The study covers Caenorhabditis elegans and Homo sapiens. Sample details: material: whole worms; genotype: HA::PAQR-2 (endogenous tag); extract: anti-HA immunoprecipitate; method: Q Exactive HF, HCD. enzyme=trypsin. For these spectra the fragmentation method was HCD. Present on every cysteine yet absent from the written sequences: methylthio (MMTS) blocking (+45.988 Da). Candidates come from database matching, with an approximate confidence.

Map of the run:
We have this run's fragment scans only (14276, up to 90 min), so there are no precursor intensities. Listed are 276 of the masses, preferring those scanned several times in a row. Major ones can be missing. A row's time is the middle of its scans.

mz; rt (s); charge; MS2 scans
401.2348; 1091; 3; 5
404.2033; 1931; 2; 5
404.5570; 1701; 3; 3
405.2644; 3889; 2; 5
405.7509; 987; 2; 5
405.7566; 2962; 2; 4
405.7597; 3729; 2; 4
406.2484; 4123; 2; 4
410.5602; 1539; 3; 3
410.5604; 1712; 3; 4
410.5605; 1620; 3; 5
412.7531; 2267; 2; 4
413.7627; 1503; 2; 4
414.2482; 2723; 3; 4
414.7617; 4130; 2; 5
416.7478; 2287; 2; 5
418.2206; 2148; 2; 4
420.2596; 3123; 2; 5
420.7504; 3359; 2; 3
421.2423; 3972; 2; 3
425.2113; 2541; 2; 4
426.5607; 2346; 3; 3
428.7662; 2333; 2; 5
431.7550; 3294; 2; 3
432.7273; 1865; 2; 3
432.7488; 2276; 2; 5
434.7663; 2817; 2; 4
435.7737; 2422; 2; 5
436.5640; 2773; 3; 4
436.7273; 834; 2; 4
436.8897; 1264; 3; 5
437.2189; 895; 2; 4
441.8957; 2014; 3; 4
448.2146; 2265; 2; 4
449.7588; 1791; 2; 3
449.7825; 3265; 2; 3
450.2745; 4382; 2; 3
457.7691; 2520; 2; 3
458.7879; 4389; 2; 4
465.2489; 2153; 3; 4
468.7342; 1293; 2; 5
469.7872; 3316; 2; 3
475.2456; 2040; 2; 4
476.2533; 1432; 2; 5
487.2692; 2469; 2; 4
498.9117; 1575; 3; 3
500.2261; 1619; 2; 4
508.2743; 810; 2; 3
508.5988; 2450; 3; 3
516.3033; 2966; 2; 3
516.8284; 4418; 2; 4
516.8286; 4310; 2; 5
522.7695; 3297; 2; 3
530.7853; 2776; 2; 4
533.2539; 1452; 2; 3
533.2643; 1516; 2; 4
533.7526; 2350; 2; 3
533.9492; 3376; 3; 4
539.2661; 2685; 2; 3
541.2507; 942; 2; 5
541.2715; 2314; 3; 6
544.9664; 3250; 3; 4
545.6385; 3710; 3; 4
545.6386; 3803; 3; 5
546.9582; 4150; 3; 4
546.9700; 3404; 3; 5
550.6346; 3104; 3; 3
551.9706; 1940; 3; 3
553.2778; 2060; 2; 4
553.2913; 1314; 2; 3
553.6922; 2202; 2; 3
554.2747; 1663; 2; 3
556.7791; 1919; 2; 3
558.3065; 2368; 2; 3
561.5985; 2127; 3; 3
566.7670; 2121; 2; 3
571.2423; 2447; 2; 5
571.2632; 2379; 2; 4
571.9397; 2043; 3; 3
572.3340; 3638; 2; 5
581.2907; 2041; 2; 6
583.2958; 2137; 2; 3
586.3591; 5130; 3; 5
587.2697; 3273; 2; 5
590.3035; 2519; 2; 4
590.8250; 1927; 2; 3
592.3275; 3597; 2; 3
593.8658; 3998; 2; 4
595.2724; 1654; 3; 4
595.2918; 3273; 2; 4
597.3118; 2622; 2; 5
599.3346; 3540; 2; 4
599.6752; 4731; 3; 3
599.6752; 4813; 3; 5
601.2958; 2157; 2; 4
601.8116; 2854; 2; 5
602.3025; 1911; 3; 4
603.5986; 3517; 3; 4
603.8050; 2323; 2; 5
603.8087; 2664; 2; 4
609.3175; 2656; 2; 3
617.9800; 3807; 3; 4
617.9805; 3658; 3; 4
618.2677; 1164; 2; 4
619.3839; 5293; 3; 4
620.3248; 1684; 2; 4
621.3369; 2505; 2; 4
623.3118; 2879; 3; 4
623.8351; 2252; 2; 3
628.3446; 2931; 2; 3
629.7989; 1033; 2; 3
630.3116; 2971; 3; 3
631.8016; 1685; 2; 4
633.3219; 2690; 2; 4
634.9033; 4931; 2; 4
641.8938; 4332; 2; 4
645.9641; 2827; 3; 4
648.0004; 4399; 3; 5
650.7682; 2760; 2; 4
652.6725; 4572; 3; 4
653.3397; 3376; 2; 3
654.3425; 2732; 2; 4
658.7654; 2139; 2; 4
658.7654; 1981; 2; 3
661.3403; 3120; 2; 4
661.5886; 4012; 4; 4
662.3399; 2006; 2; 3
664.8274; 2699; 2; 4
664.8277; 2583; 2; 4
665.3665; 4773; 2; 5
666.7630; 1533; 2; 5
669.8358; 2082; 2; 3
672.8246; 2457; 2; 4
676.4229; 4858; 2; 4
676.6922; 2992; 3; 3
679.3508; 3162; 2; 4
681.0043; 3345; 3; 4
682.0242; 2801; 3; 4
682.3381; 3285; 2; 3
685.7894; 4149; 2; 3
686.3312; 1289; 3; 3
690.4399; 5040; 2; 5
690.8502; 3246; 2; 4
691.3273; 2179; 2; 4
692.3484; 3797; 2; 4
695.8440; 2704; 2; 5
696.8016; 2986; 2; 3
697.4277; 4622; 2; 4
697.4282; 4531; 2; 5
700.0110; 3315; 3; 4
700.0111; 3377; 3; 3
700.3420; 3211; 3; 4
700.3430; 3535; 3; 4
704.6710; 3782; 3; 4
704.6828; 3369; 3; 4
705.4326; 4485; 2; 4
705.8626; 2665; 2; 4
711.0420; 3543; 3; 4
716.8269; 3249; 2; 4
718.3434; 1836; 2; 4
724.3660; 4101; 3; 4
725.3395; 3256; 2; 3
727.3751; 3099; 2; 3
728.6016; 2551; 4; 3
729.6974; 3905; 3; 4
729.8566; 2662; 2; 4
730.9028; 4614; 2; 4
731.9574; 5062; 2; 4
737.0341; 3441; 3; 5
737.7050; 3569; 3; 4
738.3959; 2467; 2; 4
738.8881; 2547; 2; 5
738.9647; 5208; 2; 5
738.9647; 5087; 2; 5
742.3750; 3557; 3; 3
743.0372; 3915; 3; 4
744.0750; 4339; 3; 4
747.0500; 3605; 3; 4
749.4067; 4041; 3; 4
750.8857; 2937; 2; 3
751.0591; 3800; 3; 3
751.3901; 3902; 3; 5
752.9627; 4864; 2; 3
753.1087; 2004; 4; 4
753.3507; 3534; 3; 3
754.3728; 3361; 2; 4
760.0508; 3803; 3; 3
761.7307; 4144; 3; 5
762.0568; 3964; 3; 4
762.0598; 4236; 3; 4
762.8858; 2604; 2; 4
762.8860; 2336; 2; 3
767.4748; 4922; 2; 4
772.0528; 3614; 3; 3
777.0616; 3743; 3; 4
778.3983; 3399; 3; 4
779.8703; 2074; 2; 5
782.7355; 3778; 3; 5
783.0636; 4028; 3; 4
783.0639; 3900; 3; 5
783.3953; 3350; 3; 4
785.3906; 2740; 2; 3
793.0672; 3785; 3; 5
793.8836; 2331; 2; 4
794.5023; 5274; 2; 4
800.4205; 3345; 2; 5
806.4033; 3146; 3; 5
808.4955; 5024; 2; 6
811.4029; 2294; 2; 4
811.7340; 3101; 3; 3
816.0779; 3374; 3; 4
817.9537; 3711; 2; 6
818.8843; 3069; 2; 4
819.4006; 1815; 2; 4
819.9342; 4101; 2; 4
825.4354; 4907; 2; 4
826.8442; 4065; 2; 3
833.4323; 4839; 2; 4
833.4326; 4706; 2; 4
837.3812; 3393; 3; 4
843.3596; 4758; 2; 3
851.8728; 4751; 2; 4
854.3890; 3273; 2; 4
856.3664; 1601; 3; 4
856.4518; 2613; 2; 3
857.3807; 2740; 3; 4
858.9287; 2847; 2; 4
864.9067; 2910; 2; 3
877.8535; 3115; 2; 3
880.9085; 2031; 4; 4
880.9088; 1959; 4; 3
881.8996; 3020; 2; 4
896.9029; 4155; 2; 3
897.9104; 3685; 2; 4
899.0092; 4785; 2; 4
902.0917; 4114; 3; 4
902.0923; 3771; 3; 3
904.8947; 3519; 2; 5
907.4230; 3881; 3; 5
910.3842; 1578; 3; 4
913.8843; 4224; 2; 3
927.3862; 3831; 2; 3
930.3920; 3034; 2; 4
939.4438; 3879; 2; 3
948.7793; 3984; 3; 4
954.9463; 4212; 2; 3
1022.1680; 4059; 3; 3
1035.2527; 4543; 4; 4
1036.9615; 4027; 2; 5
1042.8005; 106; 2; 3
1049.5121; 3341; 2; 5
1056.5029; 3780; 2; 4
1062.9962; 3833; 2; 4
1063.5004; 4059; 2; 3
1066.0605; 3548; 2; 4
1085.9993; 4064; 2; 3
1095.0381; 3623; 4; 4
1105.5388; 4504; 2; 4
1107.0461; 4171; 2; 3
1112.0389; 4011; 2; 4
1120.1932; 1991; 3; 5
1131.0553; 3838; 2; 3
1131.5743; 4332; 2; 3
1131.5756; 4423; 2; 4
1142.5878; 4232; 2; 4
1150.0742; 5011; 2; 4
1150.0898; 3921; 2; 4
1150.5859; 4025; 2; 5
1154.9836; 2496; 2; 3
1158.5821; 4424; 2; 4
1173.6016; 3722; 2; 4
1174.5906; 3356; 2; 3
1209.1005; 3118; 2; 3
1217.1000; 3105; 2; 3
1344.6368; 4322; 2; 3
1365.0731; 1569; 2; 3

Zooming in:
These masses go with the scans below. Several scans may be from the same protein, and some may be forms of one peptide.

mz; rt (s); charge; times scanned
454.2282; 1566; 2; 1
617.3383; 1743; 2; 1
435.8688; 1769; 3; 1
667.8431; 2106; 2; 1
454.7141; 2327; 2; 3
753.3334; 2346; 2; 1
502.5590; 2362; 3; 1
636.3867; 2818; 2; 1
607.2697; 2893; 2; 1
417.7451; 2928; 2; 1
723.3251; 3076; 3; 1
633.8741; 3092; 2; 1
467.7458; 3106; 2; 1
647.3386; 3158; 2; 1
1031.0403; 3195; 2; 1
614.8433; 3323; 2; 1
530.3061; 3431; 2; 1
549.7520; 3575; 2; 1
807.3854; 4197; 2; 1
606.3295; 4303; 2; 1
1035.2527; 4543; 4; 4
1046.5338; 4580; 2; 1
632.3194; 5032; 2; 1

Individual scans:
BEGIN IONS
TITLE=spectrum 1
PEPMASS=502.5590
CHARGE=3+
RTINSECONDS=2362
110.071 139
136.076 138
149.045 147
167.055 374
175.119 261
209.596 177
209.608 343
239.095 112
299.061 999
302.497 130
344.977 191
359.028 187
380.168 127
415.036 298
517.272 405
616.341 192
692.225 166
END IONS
First choice: NQHYCPTVNVER 0.90
From: Large ribosomal subunit protein uL15 (rpl-27a, Q9BKU5, Caenorhabditis elegans)
Annotation: y1 175.12; y4 517.27; y5 616.34; b3 380.17; b5 692.23; imm(H) 110.07; imm(Y) 136.08

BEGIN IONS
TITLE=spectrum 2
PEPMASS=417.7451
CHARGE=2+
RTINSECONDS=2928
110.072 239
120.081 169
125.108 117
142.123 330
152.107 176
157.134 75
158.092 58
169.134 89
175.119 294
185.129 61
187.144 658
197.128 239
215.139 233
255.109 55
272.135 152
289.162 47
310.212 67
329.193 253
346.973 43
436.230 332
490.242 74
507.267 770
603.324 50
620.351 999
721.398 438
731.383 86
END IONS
First choice: LTLAFNR 0.99
From: F-ATPase gamma subunit (CELE_Y69A2AR.18, Q95XJ0, Caenorhabditis elegans)
Annotation: y1 175.12; y2 289.16; y3 436.23; y4 507.27; y5 620.35; y6 721.40; b2 215.14; y1-NH3 158.09; y2-NH3 272.14; y4-NH3 490.24; y5-NH3 603.32; b2-H2O 197.13; b3-H2O 310.21; a2 187.14; internal LA-CO 157.13; internal LA 185.13; imm(F) 120.08

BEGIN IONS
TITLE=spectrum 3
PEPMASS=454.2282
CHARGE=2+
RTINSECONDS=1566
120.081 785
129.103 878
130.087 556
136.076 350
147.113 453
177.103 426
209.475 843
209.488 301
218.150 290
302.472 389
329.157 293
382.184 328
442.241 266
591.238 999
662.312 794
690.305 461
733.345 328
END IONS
First choice: RGDLCVAK 0.99
From: Staphylococcal nuclease domain-containing protein 1 (tsn-1, Q19328, Caenorhabditis elegans)
Annotation: y1 147.11; y2 218.15; b3 329.16; b4 442.24; b5 591.24; b6 690.31; y1-H2O 129.10; y1-NH3 130.09; y7-H2O 733.35; a6 662.31

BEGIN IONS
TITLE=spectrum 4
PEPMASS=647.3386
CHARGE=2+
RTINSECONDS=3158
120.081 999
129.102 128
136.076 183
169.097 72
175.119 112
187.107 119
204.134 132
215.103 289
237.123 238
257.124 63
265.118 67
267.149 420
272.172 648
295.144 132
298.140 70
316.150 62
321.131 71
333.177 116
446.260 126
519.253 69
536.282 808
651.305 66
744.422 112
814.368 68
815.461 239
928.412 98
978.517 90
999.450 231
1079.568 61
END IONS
First choice: VDTYANALLEGK 0.99
From: KASH (Klarsicht/ANC-1/Syne Homology) Domain Protein (kdp-1, Q95PZ1, Caenorhabditis elegans)
Annotation: y2 204.13; y3 333.18; y4 446.26; y7 744.42; y8 815.46; y9 978.52; y10 1079.57; b2 215.10; b3 316.15; y1-H2O 129.10; b3-H2O 298.14; a2 187.11; internal ANA 257.12; imm(Y) 136.08
Another precursor seems to contribute: FFANYDPYTR, charge 2, m/z 647.30; its peaks: y1 175.12; b2 295.14; y4 536.28; y5 651.31; y6 814.37; y7 928.41; y8 999.45

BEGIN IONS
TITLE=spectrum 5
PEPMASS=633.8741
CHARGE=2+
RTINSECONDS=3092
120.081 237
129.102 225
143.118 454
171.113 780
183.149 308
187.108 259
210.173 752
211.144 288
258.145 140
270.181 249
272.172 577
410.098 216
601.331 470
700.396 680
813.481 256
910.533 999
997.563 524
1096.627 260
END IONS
First choice: VAVSPIVTVEPR 0.99
From: AO13 ankyrin (unc-44, Q17343, Caenorhabditis elegans)
Annotation: y2 272.17; y5 601.33; y6 700.40; y7 813.48; y8 910.53; y9 997.56; y10 1096.63; b2 171.11; b3 270.18; a2 143.12; internal PI-CO 183.15; internal VS 187.11; internal PI 211.14; internal AVS 258.15

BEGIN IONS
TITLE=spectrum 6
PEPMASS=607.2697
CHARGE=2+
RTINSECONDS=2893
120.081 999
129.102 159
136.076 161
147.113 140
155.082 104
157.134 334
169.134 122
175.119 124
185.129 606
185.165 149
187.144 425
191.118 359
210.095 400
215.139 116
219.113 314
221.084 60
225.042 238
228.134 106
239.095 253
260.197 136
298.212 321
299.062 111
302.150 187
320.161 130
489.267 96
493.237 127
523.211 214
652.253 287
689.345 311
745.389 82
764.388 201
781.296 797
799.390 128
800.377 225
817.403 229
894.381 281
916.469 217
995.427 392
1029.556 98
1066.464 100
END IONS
First choice: FATIEECQAR 0.99
From: Papilin (mig-6, O76840, Caenorhabditis elegans)
Annotation: y1 175.12; y4 523.21; y5 652.25; y6 781.30; y7 894.38; y8 995.43; y9 1066.46; b2 219.11; b3 320.16; b3-H2O 302.15; a2 191.12; internal TI-CO 187.14; internal TI 215.14; imm(F) 120.08
Another precursor seems to contribute: LALVQAENDIK, charge 2, m/z 607.34; its peaks: y1 147.11; b2 185.13; y2 260.20; b3 298.21; y4 489.27; y6 689.35; y7 817.40; y8 916.47; y9 1029.56

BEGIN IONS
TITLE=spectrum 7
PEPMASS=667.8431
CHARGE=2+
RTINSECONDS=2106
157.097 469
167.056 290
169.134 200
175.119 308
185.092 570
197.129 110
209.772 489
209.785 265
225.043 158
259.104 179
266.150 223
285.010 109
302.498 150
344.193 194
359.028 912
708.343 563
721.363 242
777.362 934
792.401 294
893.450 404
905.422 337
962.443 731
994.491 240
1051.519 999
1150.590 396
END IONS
First choice: SPVGTTAMQVTSR 0.99
From: Very-long-chain (3R)-3-hydroxyacyl-CoA dehydratase hpo-8 (hpo-8, O17040, Caenorhabditis elegans)
Annotation: y1 175.12; y6 721.36; y7 792.40; y8 893.45; y9 994.49; y10 1051.52; y11 1150.59; b2 185.09; b3-H2O 266.15; a2 157.10; internal PV-CO 169.13; internal PV 197.13

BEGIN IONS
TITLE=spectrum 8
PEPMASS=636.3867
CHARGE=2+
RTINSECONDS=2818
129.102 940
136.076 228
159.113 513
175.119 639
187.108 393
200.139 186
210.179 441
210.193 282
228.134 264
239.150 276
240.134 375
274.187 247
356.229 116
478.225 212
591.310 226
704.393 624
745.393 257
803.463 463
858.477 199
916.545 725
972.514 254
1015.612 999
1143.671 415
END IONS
First choice: KQVLVLITSDR 0.99
From: F-ATPase gamma subunit (CELE_Y69A2AR.18, Q95XJ0, Caenorhabditis elegans)
Annotation: y1 175.12; y4 478.23; y5 591.31; y6 704.39; y7 803.46; y8 916.55; y9 1015.61; y10 1143.67; b3 356.23; b2-H2O 239.15; b2-NH3 240.13; internal QV-CO 200.14; internal QV 228.13

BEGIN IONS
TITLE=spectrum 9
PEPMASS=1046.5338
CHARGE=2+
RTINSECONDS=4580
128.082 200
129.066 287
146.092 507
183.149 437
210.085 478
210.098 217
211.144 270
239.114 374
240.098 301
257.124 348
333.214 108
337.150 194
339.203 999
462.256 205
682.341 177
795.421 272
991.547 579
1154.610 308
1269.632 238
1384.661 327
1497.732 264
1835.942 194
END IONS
First choice: QQPLQLDDYPVSFVESVK 0.99
From: Vitellogenin-2 (vit-2, P05690, Caenorhabditis elegans)
Annotation: y3 333.21; y4 462.26; y7 795.42; y9 991.55; y10 1154.61; y11 1269.63; y13 1497.73; y16 1835.94; b2 257.12; b12 1384.66; b2-H2O 239.11; b2-NH3 240.10; b3-NH3 337.15; internal PL-CO 183.15; internal PL 211.14; internal QPL 339.20; internal PLQLDD 682.34

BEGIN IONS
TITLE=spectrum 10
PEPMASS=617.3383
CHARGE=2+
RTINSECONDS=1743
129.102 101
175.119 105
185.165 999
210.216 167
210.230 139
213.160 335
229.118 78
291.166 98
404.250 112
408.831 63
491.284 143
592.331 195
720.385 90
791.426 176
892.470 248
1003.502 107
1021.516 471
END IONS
First choice: LVETAQTSLGSK 0.99
From: T-complex protein 1 subunit epsilon (cct-5, P47209, Caenorhabditis elegans)
Annotation: y3 291.17; y4 404.25; y5 491.28; y6 592.33; y7 720.39; y8 791.43; y9 892.47; y10 1021.52; b2 213.16; y1-H2O 129.10; y10-H2O 1003.50; a2 185.17; internal VE 229.12

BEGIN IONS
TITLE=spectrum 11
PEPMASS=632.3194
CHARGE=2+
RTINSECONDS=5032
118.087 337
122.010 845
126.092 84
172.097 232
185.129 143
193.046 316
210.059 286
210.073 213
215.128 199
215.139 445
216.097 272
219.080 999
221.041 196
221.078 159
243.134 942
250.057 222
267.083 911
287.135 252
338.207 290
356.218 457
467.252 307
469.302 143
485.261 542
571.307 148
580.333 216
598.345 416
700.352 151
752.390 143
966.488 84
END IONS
First choice: ELIEIISGAACV 0.99
From: F-ATPase gamma subunit (CELE_Y69A2AR.18, Q95XJ0, Caenorhabditis elegans)
Annotation: y1 118.09; y2 267.08; b2 243.13; b3 356.22; b4 485.26; b5 598.35; b3-H2O 338.21; b4-H2O 467.25; b5-H2O 580.33; a2 215.14; internal AC-CO 193.05; internal SGA 216.10; internal AC 221.04; internal SGAA 287.14; internal LIEI 469.30

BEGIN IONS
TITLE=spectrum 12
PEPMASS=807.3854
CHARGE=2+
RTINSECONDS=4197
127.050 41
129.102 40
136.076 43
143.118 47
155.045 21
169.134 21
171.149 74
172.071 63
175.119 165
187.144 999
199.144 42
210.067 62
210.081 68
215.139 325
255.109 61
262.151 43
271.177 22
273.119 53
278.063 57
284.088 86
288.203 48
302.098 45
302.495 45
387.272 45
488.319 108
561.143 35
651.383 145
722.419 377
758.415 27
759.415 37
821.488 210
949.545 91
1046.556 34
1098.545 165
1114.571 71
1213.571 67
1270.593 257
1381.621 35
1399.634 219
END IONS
First choice: TLEGDCQVAYTVIR 0.99
From: Vitellogenin-2 (vit-2, P05690, Caenorhabditis elegans) (or a close relative)
Annotation: y1 175.12; y2 288.20; y3 387.27; y4 488.32; y5 651.38; y6 722.42; y7 821.49; y8 949.55; y9 1098.55; y10 1213.57; y11 1270.59; y12 1399.63; b2 215.14; y2-NH3 271.18; y12-H2O 1381.62; a2 187.14; internal CQ 278.06; internal EGD-H2O 284.09; internal EGD 302.10; imm(Y) 136.08

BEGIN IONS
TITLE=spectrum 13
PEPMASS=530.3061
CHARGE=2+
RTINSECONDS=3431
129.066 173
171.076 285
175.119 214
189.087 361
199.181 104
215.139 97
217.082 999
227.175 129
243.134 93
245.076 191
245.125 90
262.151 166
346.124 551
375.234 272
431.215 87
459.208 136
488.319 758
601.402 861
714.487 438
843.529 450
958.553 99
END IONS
First choice: TDELIILSR 0.99
From: Thioredoxin domain-containing protein (txdc-12.2, Q9N5S7, Caenorhabditis elegans)
Annotation: y1 175.12; y2 262.15; y3 375.23; y4 488.32; y5 601.40; y6 714.49; y7 843.53; y8 958.55; b2 217.08; b3 346.12; b4 459.21; y2-NH3 245.13; a2 189.09; a4 431.22; internal LI-CO 199.18; internal EL-CO 215.14; internal LI 227.18; internal EL 243.13; internal DE 245.08

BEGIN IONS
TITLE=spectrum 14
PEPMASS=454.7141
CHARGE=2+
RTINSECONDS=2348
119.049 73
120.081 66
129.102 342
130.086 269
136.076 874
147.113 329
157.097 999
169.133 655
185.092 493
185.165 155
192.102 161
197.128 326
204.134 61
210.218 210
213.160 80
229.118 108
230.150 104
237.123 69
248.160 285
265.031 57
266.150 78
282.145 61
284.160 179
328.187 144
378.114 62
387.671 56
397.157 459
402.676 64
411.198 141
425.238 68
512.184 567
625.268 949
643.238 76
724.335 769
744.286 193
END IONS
First choice: SPVIDCTK 0.99
From: Large ribosomal subunit protein uL15 (rpl-27a, Q9BKU5, Caenorhabditis elegans)
Annotation: y1 147.11; y2 248.16; y3 397.16; y4 512.18; y5 625.27; y6 724.34; y7++ 411.20; b2 185.09; b3 284.16; y1-H2O 129.10; y1-NH3 130.09; y2-H2O 230.15; b3-H2O 266.15; a2 157.10; internal PV-CO 169.13; internal VI-CO 185.17; internal PV 197.13; internal VI 213.16; internal ID 229.12; internal DC 265.03; internal VID 328.19; internal IDC 378.11; internal PVID 425.24

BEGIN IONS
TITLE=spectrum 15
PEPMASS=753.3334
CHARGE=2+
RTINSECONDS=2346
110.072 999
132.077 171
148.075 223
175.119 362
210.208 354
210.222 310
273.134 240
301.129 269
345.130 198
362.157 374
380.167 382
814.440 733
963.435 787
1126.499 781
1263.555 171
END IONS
First choice: NQHYCPTVNVER 0.90
From: Large ribosomal subunit protein uL15 (rpl-27a, Q9BKU5, Caenorhabditis elegans)
Annotation: y1 175.12; y7 814.44; y8 963.44; y9 1126.50; y10 1263.56; b3 380.17; b3-H2O 362.16; internal HY-CO 273.13; internal HY 301.13; imm(H) 110.07

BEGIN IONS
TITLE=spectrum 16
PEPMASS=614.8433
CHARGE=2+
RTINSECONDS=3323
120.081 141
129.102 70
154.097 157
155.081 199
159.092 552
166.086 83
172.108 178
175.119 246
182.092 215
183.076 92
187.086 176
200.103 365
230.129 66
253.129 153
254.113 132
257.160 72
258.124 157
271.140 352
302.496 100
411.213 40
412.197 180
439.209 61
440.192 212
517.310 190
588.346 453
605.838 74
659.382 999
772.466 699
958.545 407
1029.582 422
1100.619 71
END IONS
First choice: QAAWLAAGSVVR 0.99
From: Vitellogenin-2 (vit-2, P05690, Caenorhabditis elegans)
Annotation: y1 175.12; y5 517.31; y6 588.35; y7 659.38; y8 772.47; y9 958.55; y10 1029.58; y11 1100.62; b2 200.10; b3 271.14; y2-NH3 257.16; b2-H2O 182.09; b2-NH3 183.08; b3-H2O 253.13; b3-NH3 254.11; b4-H2O 439.21; b4-NH3 440.19; a2 172.11; parent-H2O++ 605.84; internal AW-CO 230.13; internal AW 258.12; imm(W) 159.09

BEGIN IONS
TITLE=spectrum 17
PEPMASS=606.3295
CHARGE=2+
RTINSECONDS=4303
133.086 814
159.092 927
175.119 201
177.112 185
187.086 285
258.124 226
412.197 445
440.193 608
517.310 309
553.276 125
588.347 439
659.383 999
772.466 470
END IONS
Against scan 16, the neutral mass is about 17.03 Da lighter. The peaks in common include scan 16's y1, y5, y6, y7 and y8.
First choice: [-17.0265]-QAAWLAAGSVVR 0.90
From: Vitellogenin-2 (vit-2, P05690, Caenorhabditis elegans)
Annotation: y1 175.12; y5 517.31; y6 588.35; y7 659.38; y8 772.47; b4 440.19; b5 553.28; a4 412.20; internal AW 258.12; imm(W) 159.09

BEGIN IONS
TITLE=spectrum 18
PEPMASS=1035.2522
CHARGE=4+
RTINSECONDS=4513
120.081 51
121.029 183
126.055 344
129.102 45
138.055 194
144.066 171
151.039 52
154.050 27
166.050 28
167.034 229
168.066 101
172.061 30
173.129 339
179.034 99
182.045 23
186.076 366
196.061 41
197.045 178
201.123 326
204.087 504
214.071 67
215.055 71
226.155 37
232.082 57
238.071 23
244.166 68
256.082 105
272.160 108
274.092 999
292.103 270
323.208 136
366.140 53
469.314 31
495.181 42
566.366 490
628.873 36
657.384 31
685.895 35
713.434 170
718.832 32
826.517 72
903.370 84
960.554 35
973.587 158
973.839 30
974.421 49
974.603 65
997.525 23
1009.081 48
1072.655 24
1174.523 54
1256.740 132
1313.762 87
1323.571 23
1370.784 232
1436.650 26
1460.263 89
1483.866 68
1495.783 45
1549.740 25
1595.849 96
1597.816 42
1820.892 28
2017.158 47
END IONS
First choice: unknown

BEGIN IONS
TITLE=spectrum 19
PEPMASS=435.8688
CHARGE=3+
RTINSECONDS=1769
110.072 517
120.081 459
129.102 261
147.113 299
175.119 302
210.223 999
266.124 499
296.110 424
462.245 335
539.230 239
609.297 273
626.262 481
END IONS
First choice: HQLTEASGSVCK 0.99
From: Vitellogenin-2 (vit-2, P05690, Caenorhabditis elegans)
Annotation: y1 147.11; y2 296.11; y5 539.23; y6 626.26; b2 266.12; b5 609.30; y1-H2O 129.10; b4-H2O 462.25; imm(H) 110.07

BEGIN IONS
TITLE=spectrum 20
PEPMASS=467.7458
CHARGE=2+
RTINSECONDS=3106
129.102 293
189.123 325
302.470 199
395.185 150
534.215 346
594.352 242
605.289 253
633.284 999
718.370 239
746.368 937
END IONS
First choice: KAGGACVLVA 0.90
From: Large ribosomal subunit protein uL15 (rpl-27a, Q9BKU5, Caenorhabditis elegans)
Annotation: y2 189.12; b6 534.22; b7 633.28; b8 746.37; a7 605.29; a8 718.37

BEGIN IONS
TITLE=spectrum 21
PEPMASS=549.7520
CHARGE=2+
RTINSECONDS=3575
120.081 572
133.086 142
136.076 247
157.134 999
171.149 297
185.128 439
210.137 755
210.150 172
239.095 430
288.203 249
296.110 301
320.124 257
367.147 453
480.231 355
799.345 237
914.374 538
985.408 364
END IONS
First choice: IADGFDLACK 0.99
From: T-complex protein 1 subunit epsilon (cct-5, P47209, Caenorhabditis elegans)
Annotation: y2 296.11; y3 367.15; y4 480.23; y7 799.35; y8 914.37; y9 985.41; b2 185.13; a2 157.13; internal DGF 320.12; imm(F) 120.08

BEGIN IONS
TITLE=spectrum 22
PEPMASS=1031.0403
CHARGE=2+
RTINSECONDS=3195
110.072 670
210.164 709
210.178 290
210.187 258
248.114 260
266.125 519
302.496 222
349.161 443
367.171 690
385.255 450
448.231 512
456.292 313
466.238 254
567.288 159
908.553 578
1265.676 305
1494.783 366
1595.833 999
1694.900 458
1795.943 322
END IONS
First choice: GAHTVTTQNNEPELLAPLR 0.90
From: Large ribosomal subunit protein eL21 (rpl-21, P34334, Caenorhabditis elegans)
Annotation: y3 385.26; y4 456.29; y8 908.55; y11 1265.68; y13 1494.78; y14 1595.83; y15 1694.90; y16 1795.94; b3 266.13; b4 367.17; b5 466.24; b6 567.29; b3-H2O 248.11; b4-H2O 349.16; b5-H2O 448.23; imm(H) 110.07

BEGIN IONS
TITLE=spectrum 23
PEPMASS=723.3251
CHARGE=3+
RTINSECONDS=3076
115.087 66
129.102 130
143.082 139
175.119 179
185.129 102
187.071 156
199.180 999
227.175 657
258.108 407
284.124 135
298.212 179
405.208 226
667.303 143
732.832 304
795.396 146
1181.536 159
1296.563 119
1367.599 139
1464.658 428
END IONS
First choice: LLAADACPADEQEKFDTER 0.99
From: Papilin (mig-6, O76840, Caenorhabditis elegans)
Annotation: y1 175.12; y3 405.21; y5 667.30; y6 795.40; y9 1181.54; y10 1296.56; y11 1367.60; y12 1464.66; y12++ 732.83; b2 227.18; b3 298.21; a2 199.18; internal AA-CO 115.09; internal AA 143.08; internal LA 185.13; internal AD 187.07; internal EQ 258.11; internal PAD 284.12

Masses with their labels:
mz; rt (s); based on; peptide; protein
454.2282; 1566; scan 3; RGDLCVAK; tsn-1
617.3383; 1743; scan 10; LVETAQTSLGSK; cct-5
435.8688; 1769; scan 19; HQLTEASGSVCK; vit-2
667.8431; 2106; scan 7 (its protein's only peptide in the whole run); SPVGTTAMQVTSR; hpo-8 (rests on one peptide)
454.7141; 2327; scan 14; SPVIDCTK; rpl-27a
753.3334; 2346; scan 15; NQHYCPTVNVER; rpl-27a
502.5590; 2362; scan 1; NQHYCPTVNVER; rpl-27a
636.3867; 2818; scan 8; KQVLVLITSDR; F-ATPase gamma subunit (Q95XJ0)
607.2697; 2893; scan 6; FATIEECQAR; mig-6
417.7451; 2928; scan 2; LTLAFNR; F-ATPase gamma subunit (Q95XJ0)
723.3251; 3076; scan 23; LLAADACPADEQEKFDTER; mig-6
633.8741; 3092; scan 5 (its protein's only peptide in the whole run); VAVSPIVTVEPR; unc-44 (rests on one peptide)
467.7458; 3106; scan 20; KAGGACVLVA; rpl-27a
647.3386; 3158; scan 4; VDTYANALLEGK; kdp-1
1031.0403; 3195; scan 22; GAHTVTTQNNEPELLAPLR; rpl-21
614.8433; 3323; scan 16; QAAWLAAGSVVR; vit-2
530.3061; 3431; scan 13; TDELIILSR; txdc-12.2
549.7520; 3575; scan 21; IADGFDLACK; cct-5
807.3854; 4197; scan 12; TLEGDCQVAYTVIR; vit-2 (or a close relative)
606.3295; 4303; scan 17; [-17.0265]-QAAWLAAGSVVR; vit-2
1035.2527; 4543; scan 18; unassigned; -
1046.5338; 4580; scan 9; QQPLQLDDYPVSFVESVK; vit-2
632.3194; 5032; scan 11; ELIEIISGAACV; F-ATPase gamma subunit (Q95XJ0)

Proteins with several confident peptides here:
- Scans 1, 14, 15 and 20: 3 peptides of Large ribosomal subunit protein uL15 (rpl-27a, Q9BKU5, Caenorhabditis elegans). These scans cover residues 66-77, 95-102 and 136-145 of its 145 residues.
- Scans 2, 8 and 11: 3 peptides of F-ATPase gamma subunit (CELE_Y69A2AR.18, Q95XJ0, Caenorhabditis elegans). These scans cover residues 94-104, 273-279 and 288-299 of its 299 residues.
- Scans 6 and 23: 2 peptides of Papilin (mig-6, O76840, Caenorhabditis elegans). These scans cover residues 499-517 and 1544-1553 of its 2167 residues.
- Scans 9, 12, 16, 17 and 19: 4 peptides of Vitellogenin-2 (vit-2, P05690, Caenorhabditis elegans). These scans cover residues 180-193, 457-468, 1300-1311 and 1588-1605 of its 1613 residues. 1 of the peptides could also come from a close relative.
- Scans 10 and 21: 2 peptides of T-complex protein 1 subunit epsilon (cct-5, P47209, Caenorhabditis elegans). These scans cover residues 134-143 and 164-175 of its 542 residues.